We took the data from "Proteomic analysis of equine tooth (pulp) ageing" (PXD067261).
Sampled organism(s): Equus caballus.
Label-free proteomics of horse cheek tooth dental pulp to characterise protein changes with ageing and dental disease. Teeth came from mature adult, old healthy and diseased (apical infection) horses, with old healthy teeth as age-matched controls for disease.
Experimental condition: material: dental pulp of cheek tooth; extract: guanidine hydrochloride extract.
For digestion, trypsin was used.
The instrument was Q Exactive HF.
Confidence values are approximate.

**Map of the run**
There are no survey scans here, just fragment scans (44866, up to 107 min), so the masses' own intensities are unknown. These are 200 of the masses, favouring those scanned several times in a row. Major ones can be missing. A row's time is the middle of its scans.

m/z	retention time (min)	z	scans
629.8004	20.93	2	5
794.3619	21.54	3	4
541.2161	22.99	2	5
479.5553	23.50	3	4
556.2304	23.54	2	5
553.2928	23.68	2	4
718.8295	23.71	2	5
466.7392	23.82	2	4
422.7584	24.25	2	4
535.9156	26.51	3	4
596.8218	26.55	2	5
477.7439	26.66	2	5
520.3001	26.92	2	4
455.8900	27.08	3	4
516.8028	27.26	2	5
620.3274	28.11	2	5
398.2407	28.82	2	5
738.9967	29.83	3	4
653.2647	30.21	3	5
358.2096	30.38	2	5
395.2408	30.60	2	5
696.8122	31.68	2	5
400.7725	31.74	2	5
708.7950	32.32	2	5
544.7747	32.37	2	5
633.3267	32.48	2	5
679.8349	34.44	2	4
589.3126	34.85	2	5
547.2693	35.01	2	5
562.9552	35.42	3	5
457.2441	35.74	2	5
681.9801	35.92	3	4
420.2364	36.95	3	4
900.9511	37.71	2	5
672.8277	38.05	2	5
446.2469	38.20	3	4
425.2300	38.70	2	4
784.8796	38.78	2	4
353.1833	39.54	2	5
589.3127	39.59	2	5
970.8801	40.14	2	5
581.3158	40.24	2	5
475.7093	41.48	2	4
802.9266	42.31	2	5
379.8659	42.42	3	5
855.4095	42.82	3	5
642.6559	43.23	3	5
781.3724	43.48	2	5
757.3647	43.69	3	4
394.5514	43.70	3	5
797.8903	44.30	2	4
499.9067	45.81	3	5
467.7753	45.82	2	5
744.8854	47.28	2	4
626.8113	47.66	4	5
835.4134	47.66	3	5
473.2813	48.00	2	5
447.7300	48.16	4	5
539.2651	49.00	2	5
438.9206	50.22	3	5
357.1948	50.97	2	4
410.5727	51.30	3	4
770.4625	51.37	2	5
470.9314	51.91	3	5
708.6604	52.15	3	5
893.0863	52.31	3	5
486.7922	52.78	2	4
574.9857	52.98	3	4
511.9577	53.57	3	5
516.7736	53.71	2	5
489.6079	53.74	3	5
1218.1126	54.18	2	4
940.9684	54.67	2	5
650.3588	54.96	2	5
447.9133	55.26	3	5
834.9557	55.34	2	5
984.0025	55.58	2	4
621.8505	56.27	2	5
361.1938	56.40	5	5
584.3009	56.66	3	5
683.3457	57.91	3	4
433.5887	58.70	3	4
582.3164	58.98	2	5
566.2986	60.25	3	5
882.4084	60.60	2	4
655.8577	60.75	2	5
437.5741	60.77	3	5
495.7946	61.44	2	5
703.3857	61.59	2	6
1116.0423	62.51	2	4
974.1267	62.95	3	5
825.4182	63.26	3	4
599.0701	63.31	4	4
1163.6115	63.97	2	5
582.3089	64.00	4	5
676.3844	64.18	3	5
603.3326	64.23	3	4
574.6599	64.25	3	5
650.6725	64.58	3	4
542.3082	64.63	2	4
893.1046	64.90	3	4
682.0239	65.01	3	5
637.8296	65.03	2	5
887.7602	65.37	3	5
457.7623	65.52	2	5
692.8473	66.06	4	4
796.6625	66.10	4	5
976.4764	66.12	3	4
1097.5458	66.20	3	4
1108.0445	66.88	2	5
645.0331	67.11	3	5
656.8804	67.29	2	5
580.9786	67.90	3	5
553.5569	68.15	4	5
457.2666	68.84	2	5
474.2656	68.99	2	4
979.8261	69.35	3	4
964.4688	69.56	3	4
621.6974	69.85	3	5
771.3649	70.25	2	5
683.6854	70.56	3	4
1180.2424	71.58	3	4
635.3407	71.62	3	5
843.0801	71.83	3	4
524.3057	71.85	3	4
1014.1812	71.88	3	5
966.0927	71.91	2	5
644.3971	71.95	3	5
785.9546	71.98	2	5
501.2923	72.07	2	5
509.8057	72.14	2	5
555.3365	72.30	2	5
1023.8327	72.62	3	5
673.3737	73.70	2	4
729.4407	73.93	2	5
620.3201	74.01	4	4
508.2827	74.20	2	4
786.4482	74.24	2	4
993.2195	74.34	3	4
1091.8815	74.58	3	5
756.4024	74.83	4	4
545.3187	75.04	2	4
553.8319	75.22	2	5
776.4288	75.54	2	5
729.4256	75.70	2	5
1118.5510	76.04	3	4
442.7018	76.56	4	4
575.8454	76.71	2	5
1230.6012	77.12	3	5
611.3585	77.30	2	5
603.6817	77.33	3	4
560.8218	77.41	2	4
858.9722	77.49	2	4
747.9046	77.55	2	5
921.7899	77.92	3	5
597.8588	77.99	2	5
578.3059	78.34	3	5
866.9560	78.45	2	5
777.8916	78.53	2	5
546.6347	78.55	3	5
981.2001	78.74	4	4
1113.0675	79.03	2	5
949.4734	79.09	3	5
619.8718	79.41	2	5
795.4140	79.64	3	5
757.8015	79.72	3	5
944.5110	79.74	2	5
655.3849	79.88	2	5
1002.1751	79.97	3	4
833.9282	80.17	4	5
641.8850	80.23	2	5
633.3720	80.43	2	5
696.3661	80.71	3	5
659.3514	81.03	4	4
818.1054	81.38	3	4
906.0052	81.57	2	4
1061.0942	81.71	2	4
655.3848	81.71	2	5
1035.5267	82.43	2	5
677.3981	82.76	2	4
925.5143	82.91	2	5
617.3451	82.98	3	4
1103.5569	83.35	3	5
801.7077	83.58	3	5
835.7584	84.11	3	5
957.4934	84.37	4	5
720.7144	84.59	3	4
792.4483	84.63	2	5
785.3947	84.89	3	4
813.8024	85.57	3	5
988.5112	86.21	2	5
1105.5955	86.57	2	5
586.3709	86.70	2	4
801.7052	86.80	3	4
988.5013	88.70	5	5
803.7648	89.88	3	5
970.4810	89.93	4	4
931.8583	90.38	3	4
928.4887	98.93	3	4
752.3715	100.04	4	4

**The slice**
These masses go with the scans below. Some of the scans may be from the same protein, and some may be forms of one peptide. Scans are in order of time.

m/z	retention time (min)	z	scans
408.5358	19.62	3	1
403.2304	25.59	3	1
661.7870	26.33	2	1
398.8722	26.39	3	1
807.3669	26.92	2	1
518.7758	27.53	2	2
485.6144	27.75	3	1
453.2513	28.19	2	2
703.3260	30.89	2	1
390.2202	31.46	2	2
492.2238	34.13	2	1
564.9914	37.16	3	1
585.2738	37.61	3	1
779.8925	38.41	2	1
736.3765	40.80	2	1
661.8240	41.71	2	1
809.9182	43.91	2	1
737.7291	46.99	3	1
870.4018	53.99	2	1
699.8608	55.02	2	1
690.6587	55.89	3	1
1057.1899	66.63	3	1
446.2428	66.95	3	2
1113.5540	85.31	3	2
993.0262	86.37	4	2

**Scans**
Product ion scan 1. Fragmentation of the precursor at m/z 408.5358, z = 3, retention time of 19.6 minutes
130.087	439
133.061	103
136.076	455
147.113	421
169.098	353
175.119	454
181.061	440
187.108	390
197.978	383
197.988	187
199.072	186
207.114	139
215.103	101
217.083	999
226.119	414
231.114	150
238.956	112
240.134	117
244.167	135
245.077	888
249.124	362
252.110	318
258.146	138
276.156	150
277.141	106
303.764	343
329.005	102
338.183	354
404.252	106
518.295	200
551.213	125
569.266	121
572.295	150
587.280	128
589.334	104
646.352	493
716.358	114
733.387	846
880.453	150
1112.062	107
Best match: VDEFSGANKEK
Match confidence: 99%
Close rivals: none close
Peak labels: 130.087 y1-NH3 | 147.113 y1 | 187.108 a2 | 215.103 b2 | 258.146 y2-H2O | 276.156 y2 | 404.252 y3 | 518.295 y4 | 589.334 y5 | 646.352 y6 | 716.358 y7-NH3 | 733.387 y7 | 880.453 y8

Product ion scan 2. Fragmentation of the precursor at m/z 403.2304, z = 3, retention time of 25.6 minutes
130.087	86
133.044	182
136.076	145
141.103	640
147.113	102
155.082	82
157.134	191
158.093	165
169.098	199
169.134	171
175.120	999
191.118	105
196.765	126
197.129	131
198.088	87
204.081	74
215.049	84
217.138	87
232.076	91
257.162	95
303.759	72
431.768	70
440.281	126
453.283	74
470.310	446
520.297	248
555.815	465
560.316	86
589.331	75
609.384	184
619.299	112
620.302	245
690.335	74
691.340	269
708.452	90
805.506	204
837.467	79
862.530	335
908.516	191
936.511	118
Best match: PAC(+57.02)GPVRPVVR
Match confidence: 99%
Close rivals: none close
Peak labels: 133.044 imm C(cam) | 141.103 a2 | 155.082 internal GP | 158.093 y1-NH3 | 169.098 b2 | 169.134 internal PV-CO | 175.120 y1 | 197.129 internal PV | 204.081 internal AC(+57.02)-CO | 232.076 internal AC(+57.02) | 257.162 y2-NH3 | 431.768 y8-NH3 2+ | 440.281 y8 2+ | 453.283 y4-NH3 | 470.310 y4 | 520.297 y9 2+ | 555.815 y10 2+ | 609.384 y5-NH3 | 708.452 y6-NH3 | 805.506 y7-NH3 | 862.530 y8-NH3

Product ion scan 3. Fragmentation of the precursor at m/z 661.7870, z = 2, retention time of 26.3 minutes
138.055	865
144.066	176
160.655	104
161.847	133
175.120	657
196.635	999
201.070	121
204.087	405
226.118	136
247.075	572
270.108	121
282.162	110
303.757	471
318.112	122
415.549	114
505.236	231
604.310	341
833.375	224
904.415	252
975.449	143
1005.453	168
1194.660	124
Best match: MDATANDVTNDR
Match confidence: 99%
Close rivals: none close
Peak labels: 175.120 y1 | 247.075 b2 | 318.112 b3 | 505.236 y4 | 604.310 y5 | 833.375 y7 | 904.415 y8 | 1005.453 y9

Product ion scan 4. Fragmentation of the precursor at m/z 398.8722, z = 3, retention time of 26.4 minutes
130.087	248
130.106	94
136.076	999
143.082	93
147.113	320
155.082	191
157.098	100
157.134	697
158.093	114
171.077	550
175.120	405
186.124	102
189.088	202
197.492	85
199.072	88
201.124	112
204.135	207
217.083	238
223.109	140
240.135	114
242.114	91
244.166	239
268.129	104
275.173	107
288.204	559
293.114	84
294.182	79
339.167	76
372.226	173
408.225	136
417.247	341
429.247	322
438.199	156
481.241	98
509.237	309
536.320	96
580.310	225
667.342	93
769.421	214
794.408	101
Best match: AITDEEKNFK
Match confidence: 99%
Close rivals: none close
Peak labels: 130.087 y1-NH3 | 147.113 y1 | 157.134 a2 | 294.182 y2 | 408.225 y3 | 536.320 y4 | 794.408 y6

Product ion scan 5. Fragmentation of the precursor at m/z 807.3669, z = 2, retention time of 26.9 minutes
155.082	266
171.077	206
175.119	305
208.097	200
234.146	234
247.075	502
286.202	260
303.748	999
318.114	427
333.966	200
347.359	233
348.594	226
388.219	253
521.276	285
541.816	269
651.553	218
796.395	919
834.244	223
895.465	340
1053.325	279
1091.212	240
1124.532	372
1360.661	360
Compared with scan 3, the neutral mass is about 291.16 Da heavier. Recurring here: scan 3's b2 and b3. Shifted by that mass: that scan's y4 to 796.395 (y6 here), y5 to 895.465 (y7 here), y7 to 1124.532 (y9 here).
Best match: MDATANDVTNDRYK
Match confidence: 90%
Close rivals: none close
Peak labels: 247.075 b2 | 318.114 b3 | 796.395 y6 | 895.465 y7 | 1124.532 y9

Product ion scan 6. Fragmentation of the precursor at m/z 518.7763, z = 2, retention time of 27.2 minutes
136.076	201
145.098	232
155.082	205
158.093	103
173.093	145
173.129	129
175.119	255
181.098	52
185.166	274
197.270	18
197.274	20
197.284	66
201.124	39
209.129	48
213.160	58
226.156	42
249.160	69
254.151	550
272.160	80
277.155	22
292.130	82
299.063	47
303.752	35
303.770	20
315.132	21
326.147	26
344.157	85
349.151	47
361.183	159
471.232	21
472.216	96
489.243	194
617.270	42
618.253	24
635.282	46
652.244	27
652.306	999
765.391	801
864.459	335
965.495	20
Best match: ATVIYQGER
Match confidence: 99%
Close rivals: none close
Peak labels: 136.076 imm Y | 145.098 a2 | 155.082 b2-H2O | 158.093 y1-NH3 | 173.093 b2 | 173.129 internal TV-CO | 175.119 y1 | 185.166 internal VI-CO | 201.124 internal TV | 213.160 internal VI | 249.160 internal IY-CO | 254.151 b3-H2O | 272.160 b3 | 277.155 internal IY | 292.130 internal YQ | 315.132 internal QGE | 344.157 y3-NH3 | 349.151 internal YQG | 361.183 y3 | 471.232 y4-H2O | 472.216 y4-NH3 | 489.243 y4 | 635.282 y5-NH3 | 652.306 y5 | 765.391 y6 | 864.459 y7

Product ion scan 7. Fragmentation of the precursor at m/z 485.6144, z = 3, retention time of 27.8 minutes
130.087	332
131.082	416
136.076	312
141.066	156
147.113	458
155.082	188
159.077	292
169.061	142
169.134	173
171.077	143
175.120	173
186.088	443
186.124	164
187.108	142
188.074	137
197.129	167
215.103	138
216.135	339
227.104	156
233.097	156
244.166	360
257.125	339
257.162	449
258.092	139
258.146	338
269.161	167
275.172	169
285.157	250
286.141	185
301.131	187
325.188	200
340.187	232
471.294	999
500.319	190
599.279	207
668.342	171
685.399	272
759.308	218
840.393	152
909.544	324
Best match: ASATSKPELVPVQK
Match confidence: 90%
Close rivals: none close
Peak labels: 130.087 y1-NH3 | 131.082 a2 | 141.066 b2-H2O | 147.113 y1 | 159.077 b2 | 257.162 y2-H2O | 258.146 y2-NH3 | 275.172 y2 | 325.188 internal PVQ | 340.187 internal PEL | 471.294 y4 | 909.544 y8

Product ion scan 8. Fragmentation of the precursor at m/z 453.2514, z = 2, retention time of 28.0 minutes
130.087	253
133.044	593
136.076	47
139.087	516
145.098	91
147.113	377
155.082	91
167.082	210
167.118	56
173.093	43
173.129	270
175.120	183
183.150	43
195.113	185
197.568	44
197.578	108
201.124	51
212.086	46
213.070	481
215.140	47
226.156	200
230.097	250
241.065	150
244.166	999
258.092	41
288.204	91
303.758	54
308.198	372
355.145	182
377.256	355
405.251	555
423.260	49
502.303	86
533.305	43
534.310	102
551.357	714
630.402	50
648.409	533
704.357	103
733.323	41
Best match: C(+57.02)PPPPIPK
Match confidence: 95%
Close rivals: none close
Peak labels: 130.087 y1-NH3 | 133.044 a1 | 147.113 y1 | 167.118 internal PP-CO | 195.113 internal PP | 226.156 y2-H2O | 230.097 a2 | 244.166 y2 | 258.092 b2 | 308.198 internal PPI | 355.145 b3 | 405.251 internal PPPI | 502.303 internal PPPPI | 551.357 y5 | 648.409 y6

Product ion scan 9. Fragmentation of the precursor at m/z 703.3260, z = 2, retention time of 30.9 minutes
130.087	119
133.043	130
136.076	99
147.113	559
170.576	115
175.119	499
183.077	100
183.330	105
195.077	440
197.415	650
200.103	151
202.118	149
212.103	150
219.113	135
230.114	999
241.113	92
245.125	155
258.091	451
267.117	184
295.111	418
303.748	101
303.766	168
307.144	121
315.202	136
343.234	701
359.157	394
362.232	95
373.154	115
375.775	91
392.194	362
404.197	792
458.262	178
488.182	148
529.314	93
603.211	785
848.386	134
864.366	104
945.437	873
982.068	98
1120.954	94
Best match: TQETPGMSDDPVK picked at isotope +1
Match confidence: 99%
Close rivals: none close
Peak labels: 130.087 y1-NH3 | 147.113 y1 | 202.118 a2 | 212.103 b2-H2O | 230.114 b2 | 343.234 y3 | 359.157 b3 | 373.154 internal PGMS | 458.262 y4 | 488.182 internal PGMSD | 603.211 internal PGMSDD | 848.386 y8 | 945.437 y9

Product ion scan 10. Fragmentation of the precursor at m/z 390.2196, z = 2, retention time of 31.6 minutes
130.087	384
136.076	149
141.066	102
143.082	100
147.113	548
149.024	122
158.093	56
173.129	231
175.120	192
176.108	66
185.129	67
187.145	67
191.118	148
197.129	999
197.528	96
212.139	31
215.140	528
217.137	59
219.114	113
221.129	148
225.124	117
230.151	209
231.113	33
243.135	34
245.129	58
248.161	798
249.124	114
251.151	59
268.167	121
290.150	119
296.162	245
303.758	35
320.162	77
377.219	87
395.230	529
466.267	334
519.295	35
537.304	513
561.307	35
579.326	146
Best match: ELAAFTK
Match confidence: 99%
Close rivals: none close
Peak labels: 130.087 y1-NH3 | 143.082 internal AA | 147.113 y1 | 185.129 internal LA | 191.118 internal AF-CO | 215.140 a2 | 219.114 internal AF | 221.129 internal FT-CO | 225.124 b2-H2O | 230.151 y2-H2O | 231.113 internal FT-H2O | 243.135 b2 | 248.161 y2 | 249.124 internal FT | 290.150 internal AAF | 296.162 b3-H2O | 320.162 internal AFT | 377.219 y3-H2O | 395.230 y3 | 466.267 y4 | 519.295 y5-H2O | 537.304 y5

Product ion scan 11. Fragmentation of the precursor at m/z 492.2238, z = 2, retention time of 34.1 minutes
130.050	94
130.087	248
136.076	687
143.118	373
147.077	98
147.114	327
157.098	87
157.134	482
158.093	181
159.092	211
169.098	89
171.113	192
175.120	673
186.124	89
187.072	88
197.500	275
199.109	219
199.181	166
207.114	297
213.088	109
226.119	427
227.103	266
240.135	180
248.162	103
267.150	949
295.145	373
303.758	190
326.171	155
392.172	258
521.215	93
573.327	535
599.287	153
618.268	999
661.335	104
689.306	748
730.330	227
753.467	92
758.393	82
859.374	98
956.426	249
Best match: FFAPEC(+57.02)GR
Match confidence: 99%
Close rivals: none close
Peak labels: 158.093 y1-NH3 | 175.120 y1 | 267.150 a2 | 295.145 b2 | 392.172 y3 | 521.215 y4 | 618.268 y5 | 689.306 y6

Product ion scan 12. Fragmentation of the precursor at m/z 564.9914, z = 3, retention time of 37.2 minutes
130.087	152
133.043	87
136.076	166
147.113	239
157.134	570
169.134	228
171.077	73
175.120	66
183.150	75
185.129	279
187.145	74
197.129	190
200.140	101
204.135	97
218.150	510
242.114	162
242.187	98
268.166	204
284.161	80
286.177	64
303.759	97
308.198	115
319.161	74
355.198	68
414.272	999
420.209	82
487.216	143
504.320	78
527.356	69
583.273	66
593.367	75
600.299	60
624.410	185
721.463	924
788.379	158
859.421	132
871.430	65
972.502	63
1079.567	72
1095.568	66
Best match: IASTLKENDPPIPVAK
Match confidence: 98%
Close rivals: none close
Peak labels: 130.087 y1-NH3 | 147.113 y1 | 157.134 a2 | 169.134 internal PV-CO | 185.129 b2 | 197.129 internal PV | 200.140 y2-H2O | 218.150 y2 | 242.187 internal LK | 268.166 internal PVA | 308.198 internal PPI | 355.198 b4-H2O | 414.272 y4 | 487.216 internal KEND | 504.320 internal PPIPV | 527.356 y5 | 624.410 y6 | 721.463 y7 | 972.502 b9 | 1079.567 y10

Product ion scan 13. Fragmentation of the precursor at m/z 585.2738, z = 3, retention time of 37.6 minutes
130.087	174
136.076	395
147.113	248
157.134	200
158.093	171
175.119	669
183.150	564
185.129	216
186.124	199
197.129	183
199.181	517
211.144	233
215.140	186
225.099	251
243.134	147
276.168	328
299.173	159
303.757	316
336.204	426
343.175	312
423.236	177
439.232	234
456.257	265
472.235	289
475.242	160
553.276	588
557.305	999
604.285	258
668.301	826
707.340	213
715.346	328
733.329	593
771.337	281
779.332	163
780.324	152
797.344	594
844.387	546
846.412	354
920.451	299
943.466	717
Best match: VVHSYEELEDNYTR
Match confidence: 99%
Close rivals: none close
Peak labels: 136.076 imm Y | 158.093 y1-NH3 | 175.119 y1 | 215.140 internal EL-CO | 225.099 internal HS | 243.134 internal EL | 276.168 y2 | 336.204 b3 | 423.236 b4 | 439.232 y3 | 553.276 y4 | 668.301 y5 | 715.346 b6 | 779.332 y6-H2O | 780.324 y6-NH3 | 797.344 y6 | 844.387 b7

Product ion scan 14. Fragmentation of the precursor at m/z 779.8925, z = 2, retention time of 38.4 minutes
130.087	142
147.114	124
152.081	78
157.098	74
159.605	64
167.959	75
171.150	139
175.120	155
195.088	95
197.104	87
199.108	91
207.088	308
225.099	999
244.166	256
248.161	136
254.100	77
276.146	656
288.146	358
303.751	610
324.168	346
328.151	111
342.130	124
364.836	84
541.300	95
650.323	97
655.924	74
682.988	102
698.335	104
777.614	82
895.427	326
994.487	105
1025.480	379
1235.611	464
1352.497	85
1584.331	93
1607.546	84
Best match: HSVPLPTEFSSETK
Match confidence: 90%
Close rivals: none close
Peak labels: 130.087 y1-NH3 | 147.114 y1 | 197.104 a2 | 199.108 internal PT | 207.088 b2-H2O | 225.099 b2 | 248.161 y2 | 324.168 b3 | 328.151 internal PTE | 698.335 y6 | 1025.480 y9 | 1235.611 y11

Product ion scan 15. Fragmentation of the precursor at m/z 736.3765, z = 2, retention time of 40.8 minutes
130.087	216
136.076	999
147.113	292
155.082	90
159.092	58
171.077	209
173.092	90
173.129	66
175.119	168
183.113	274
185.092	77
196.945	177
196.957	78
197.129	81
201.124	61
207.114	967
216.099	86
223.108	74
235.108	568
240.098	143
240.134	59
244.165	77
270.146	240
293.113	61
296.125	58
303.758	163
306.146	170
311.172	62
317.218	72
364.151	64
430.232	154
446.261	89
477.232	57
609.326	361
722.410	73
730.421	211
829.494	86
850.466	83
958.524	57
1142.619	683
Best match: AYATSQQIYEAVK
Match confidence: 99%
Close rivals: none close
Peak labels: 130.087 y1-NH3 | 136.076 imm Y | 147.113 y1 | 155.082 internal AT-H2O | 173.092 internal AT | 207.114 a2 | 216.099 internal SQ | 235.108 b2 | 293.113 internal YE | 306.146 b3 | 317.218 y3 | 364.151 internal YEA | 446.261 y4 | 477.232 internal IYEA | 609.326 y5 | 722.410 y6 | 850.466 y7

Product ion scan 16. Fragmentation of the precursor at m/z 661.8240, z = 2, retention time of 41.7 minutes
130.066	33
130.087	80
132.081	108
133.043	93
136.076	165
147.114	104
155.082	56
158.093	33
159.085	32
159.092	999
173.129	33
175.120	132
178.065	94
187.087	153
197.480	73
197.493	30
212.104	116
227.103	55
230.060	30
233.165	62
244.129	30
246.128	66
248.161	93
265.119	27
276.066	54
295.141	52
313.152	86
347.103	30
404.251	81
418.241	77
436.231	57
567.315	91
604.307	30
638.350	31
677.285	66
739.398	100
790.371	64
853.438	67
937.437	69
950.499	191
Best match: EGWPNTAYGVTK
Match confidence: 99%
Close rivals: none close
Peak labels: 130.087 y1-NH3 | 136.076 imm Y | 147.114 y1 | 159.092 imm W | 212.104 internal PN | 248.161 y2 | 295.141 internal PNT-H2O | 313.152 internal PNT | 404.251 y4 | 567.315 y5 | 638.350 y6 | 739.398 y7 | 853.438 y8 | 950.499 y9

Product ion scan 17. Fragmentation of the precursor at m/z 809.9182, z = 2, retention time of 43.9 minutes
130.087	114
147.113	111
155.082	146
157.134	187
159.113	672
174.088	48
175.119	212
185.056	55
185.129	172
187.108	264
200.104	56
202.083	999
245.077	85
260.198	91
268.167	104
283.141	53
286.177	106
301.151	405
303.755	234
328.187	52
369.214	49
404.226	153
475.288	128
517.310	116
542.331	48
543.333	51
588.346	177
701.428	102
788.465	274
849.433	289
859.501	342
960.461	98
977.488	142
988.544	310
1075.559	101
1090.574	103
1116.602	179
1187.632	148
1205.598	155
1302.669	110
Best match: SNVLDIQGSTEGSAIK
Match confidence: 99%
Close rivals: none close
Peak labels: 130.087 y1-NH3 | 147.113 y1 | 174.088 a2 | 185.056 b2-NH3 | 202.083 b2 | 260.198 y2 | 283.141 b3-H2O | 301.151 b3 | 328.187 internal VLD | 475.288 y5 | 849.433 y9 | 960.461 y10-NH3 | 977.488 y10 | 1090.574 y11 | 1205.598 y12
Probably mixed in: SVEDAQEASLALTQR, 2+, precursor 809.41. Ions: 175.119 y1 | 187.108 b2 | 404.226 y3 | 517.310 y4 | 588.346 y5 | 701.428 y6 | 788.465 y7 | 859.501 y8 | 988.544 y9 | 1116.602 y10 | 1302.669 y12

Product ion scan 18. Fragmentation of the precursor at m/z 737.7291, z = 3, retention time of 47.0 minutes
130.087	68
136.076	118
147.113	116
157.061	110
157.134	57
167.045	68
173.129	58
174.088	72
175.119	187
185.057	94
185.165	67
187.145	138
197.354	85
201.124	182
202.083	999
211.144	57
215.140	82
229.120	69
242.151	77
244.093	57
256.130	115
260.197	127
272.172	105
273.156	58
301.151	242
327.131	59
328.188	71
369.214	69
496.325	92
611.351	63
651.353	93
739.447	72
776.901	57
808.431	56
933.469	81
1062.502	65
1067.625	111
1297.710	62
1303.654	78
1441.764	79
Compared with scan 17, the neutral mass is about 592.34 Da heavier. Recurring here: that scan's b2, b3, y1 and y2. Moved by the same mass: that scan's y5 to 1067.625 (y10 here), y9 to 1441.764 (y14 here).
Best match: SNVLDIQGSTEGSAIKDHVLK
Match confidence: 99%
Close rivals: none close
Peak labels: 130.087 y1-NH3 | 147.113 y1 | 174.088 a2 | 185.057 b2-NH3 | 201.124 internal LD-CO | 202.083 b2 | 229.120 internal LD | 242.151 internal IQ | 260.197 y2 | 273.156 a3 | 301.151 b3 | 328.188 internal VLD | 496.325 y4 | 611.351 y5 | 739.447 y6 | 776.901 y15-NH3 2+ | 1067.625 y10 | 1297.710 y12 | 1441.764 y14

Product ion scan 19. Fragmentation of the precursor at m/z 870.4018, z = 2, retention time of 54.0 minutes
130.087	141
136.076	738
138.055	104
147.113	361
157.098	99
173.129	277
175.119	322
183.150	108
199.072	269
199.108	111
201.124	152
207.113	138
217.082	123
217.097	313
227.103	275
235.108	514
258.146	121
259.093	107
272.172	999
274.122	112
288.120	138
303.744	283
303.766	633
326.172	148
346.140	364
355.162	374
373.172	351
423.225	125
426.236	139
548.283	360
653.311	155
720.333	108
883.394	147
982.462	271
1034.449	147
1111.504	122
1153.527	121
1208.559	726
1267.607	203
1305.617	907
Best match: FSEAPPEVYGDFEPR
Match confidence: 99%
Close rivals: none close
Peak labels: 136.076 imm Y | 175.119 y1 | 199.072 internal SE-H2O | 199.108 internal PE-CO | 207.113 a2 | 217.082 internal SE | 217.097 b2-H2O | 227.103 internal PE | 235.108 b2 | 272.172 y2 | 288.120 internal SEA | 326.172 internal PEV | 346.140 b3-H2O | 423.225 internal PPEV | 548.283 y4 | 653.311 y11 2+ | 720.333 y6 | 883.394 y7 | 982.462 y8 | 1111.504 y9 | 1208.559 y10 | 1305.617 y11

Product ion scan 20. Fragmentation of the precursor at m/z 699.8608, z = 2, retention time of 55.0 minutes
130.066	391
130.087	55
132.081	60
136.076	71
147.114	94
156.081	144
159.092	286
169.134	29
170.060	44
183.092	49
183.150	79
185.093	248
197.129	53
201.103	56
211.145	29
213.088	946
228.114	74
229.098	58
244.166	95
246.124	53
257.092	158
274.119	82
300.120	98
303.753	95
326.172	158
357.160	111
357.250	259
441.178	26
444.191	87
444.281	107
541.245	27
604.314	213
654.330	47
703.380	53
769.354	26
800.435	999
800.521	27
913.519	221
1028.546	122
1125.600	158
Best match: WSPDLPVC(+57.02)SPIK
Match confidence: 99%
Close rivals: none close
Peak labels: 130.087 y1-NH3 | 147.114 y1 | 159.092 imm W | 169.134 internal PV-CO | 183.150 internal LP-CO | 185.093 internal SP | 197.129 internal PV | 211.145 internal LP | 213.088 internal PD | 246.124 a2 | 274.119 b2 | 300.120 internal SPD | 326.172 internal PDL | 357.160 internal PVC(+57.02) | 357.250 y3 | 444.191 internal PVC(+57.02)S | 444.281 y4 | 541.245 internal PVC(+57.02)SP | 604.314 y5 | 654.330 internal PVC(+57.02)SPI | 703.380 y6 | 800.435 y7 | 913.519 y8 | 1028.546 y9 | 1125.600 y10

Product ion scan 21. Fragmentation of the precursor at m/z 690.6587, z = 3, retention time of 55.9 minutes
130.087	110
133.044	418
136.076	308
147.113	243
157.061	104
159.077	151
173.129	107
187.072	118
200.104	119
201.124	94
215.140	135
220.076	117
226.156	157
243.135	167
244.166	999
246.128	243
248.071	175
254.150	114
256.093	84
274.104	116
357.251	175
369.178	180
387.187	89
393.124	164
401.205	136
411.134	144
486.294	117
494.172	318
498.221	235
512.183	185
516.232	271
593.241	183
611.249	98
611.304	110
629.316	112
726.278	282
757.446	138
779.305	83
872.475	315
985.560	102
Best match: C(+57.02)SYTVDAQC(+57.02)IDGTIEIPK
Match confidence: 99%
Close rivals: none close
Peak labels: 130.087 y1-NH3 | 133.044 a1 | 136.076 imm Y | 147.113 y1 | 159.077 internal GT | 173.129 internal TV-CO | 187.072 internal DA | 200.104 internal AQ | 201.124 internal TV | 215.140 internal TI | 220.076 a2 | 226.156 y2-H2O | 243.135 internal IE | 244.166 y2 | 248.071 b2 | 256.093 internal DGT-H2O | 274.104 internal DGT | 357.251 y3 | 387.187 internal TVDA | 393.124 b3-H2O | 401.205 internal GTIE | 411.134 b3 | 486.294 y4 | 494.172 b4-H2O | 512.183 b4 | 593.241 b5-H2O | 611.249 b5 | 726.278 b6 | 757.446 y7 | 779.305 b7-H2O | 872.475 y8 | 985.560 y9

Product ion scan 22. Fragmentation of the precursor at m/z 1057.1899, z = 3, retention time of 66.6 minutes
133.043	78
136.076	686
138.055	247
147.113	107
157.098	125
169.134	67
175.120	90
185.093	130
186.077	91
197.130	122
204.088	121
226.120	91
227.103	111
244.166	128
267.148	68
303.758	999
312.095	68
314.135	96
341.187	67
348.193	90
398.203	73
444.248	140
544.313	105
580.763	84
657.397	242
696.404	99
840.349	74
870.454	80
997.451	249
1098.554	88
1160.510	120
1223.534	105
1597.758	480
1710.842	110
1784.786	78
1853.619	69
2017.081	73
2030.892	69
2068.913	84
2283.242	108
Best match: SPEEGAETPVYLALLPSDAEGPHGEFVVEK picked at isotope +2
Match confidence: 90%
Close rivals: none close
Peak labels: 136.076 imm Y | 147.113 y1 | 157.098 a2 | 185.093 b2 | 314.135 b3 | 348.193 internal YLA | 544.313 internal PVYLA | 657.397 internal PVYLAL | 997.451 b10 | 1098.554 y10 | 1160.510 b11 | 1597.758 y15 | 1710.842 y16

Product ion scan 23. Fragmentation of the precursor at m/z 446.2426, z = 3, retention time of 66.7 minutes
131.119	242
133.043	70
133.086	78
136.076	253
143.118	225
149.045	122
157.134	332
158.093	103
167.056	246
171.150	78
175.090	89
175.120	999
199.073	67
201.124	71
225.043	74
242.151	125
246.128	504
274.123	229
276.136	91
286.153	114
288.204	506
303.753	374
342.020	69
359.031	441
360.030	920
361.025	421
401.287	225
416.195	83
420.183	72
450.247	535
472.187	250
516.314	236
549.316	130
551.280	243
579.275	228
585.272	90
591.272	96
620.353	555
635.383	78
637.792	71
Best match: C(+57.02)IESLIAVFQR picked at isotope +1
Match confidence: 99%
Close rivals: none close
Peak labels: 133.043 a1 | 158.093 y1-NH3 | 175.120 y1 | 246.128 a2 | 274.123 b2 | 286.153 y2-NH3 | 450.247 y3 | 472.187 b4-H2O | 549.316 y4 | 585.272 b5-H2O | 620.353 y5

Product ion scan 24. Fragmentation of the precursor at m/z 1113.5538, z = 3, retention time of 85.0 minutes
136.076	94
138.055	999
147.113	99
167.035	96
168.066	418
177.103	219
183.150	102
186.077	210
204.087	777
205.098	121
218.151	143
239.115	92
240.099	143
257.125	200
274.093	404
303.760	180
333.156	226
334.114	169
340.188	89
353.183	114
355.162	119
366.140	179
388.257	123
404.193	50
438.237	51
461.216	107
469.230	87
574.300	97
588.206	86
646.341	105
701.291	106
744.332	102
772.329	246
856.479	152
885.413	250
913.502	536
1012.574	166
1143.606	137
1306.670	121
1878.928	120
Best match: not identified

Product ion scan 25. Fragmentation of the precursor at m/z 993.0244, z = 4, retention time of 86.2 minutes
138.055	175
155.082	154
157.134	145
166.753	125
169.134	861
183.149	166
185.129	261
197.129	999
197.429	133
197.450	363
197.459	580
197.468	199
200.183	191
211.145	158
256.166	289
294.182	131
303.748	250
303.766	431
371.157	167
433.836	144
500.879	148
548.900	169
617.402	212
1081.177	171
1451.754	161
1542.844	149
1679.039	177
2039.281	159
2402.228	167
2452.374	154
Best match: AIAISAGVPVVPGTDAPITSLHEAHEFSNTYGFPIIFK picked at isotope +2
Match confidence: 40%
Close rivals: AIAISAGVPVVPGTDAPITSLHEAHEFSN(+0.98)TYGFPIIFK picked at isotope +1 (20%); something unlisted (40%)
Either deamidation, or the instrument picked a heavier isotope.
Peak labels for the first candidate: 157.134 a2 | 185.129 b2 | 256.166 b3 | 294.182 y2 | 617.402 y5

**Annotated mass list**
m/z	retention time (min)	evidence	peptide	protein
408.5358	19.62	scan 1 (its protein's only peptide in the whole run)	VDEFSGANKEK	TXN (rests on one peptide)
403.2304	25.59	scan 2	PAC(+57.02)GPVRPVVR	RPL13
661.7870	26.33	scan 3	MDATANDVTNDR	PDIA4
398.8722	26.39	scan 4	AITDEEKNFK	RPL13
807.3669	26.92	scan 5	MDATANDVTNDRYK	PDIA4
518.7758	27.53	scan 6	ATVIYQGER	APOH
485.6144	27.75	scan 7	ASATSKPELVPVQK	PDLIM5
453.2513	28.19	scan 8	C(+57.02)PPPPIPK	APOH
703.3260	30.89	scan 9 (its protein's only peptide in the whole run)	TQETPGMSDDPVK picked at isotope +1	TOR1AIP1 (rests on one peptide)
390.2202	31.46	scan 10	ELAAFTK	S100A11
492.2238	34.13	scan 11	FFAPEC(+57.02)GR	PDLIM5
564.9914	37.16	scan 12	IASTLKENDPPIPVAK	PDIA4
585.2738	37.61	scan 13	VVHSYEELEDNYTR	Pyruvate carboxylase (A0A5F5PVH8)
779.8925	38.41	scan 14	HSVPLPTEFSSETK	APOOL
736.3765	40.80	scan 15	AYATSQQIYEAVK	APOOL
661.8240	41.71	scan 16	EGWPNTAYGVTK	Carbonyl reductase (NADPH) (A0A3Q2IFZ6)
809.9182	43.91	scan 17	SNVLDIQGSTEGSAIK	PDIA4
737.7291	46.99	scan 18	SNVLDIQGSTEGSAIKDHVLK	PDIA4
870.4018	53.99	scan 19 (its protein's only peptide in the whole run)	FSEAPPEVYGDFEPR	TOR1AIP1 (rests on one peptide)
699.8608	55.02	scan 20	WSPDLPVC(+57.02)SPIK	APOH
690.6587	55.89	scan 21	C(+57.02)SYTVDAQC(+57.02)IDGTIEIPK	APOH
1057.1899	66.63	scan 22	SPEEGAETPVYLALLPSDAEGPHGEFVVEK picked at isotope +2	Carbonyl reductase (NADPH) (A0A3Q2IFZ6)
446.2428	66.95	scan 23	C(+57.02)IESLIAVFQR picked at isotope +1	S100A11
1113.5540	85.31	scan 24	unknown	-
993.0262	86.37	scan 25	AIAISAGVPVVPGTDAPITSLHEAHEFSNTYGFPIIFK picked at isotope +2 (only a guess)	Pyruvate carboxylase (A0A5F5PVH8), if the peptide is right

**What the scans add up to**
- Scans 2 and 4: 2 peptides of 60S ribosomal protein L13 (RPL13, F6ZX61). These scans cover residues 50-60 and 168-177 of its 211 residues.
- Scans 3, 5, 12, 17 and 18: 5 peptides of Protein disulfide-isomerase (PDIA4, F6WGL8). These scans cover residues 707-722, 974-994 and 1186-1199 of its 1248 residues.
- Scans 6, 8, 20 and 21: 4 peptides of Beta-2-glycoprotein 1 (APOH, F6Z041). These scans cover residues 130-149, 271-279 and 307-324 of its 345 residues.
- Scans 7 and 11: 2 peptides of PDZ and LIM domain 5 (PDLIM5, A0A3Q2I803). These scans cover residues 84-97 and 485-492 of its 607 residues.
- Scans 9 and 19: 2 peptides of Torsin-1A-interacting protein 1 (TOR1AIP1, A0A3Q2I9A2). These scans cover residues 59-73 and 181-193 of its 611 residues.
- Scans 10 and 23: 2 peptides of Protein S100 (S100A11, F7BND9). These scans cover residues 13-23 and 46-52 of its 105 residues.
- Scans 14 and 15: 2 peptides of MICOS complex subunit (APOOL, F6Y0U3). These scans cover residues 168-180 and 219-232 of its 268 residues.
- Scans 16 and 22: 2 peptides of Carbonyl reductase (NADPH) (LOC100061787, A0A3Q2IFZ6). These scans cover residues 187-198 and 243-272 of its 277 residues.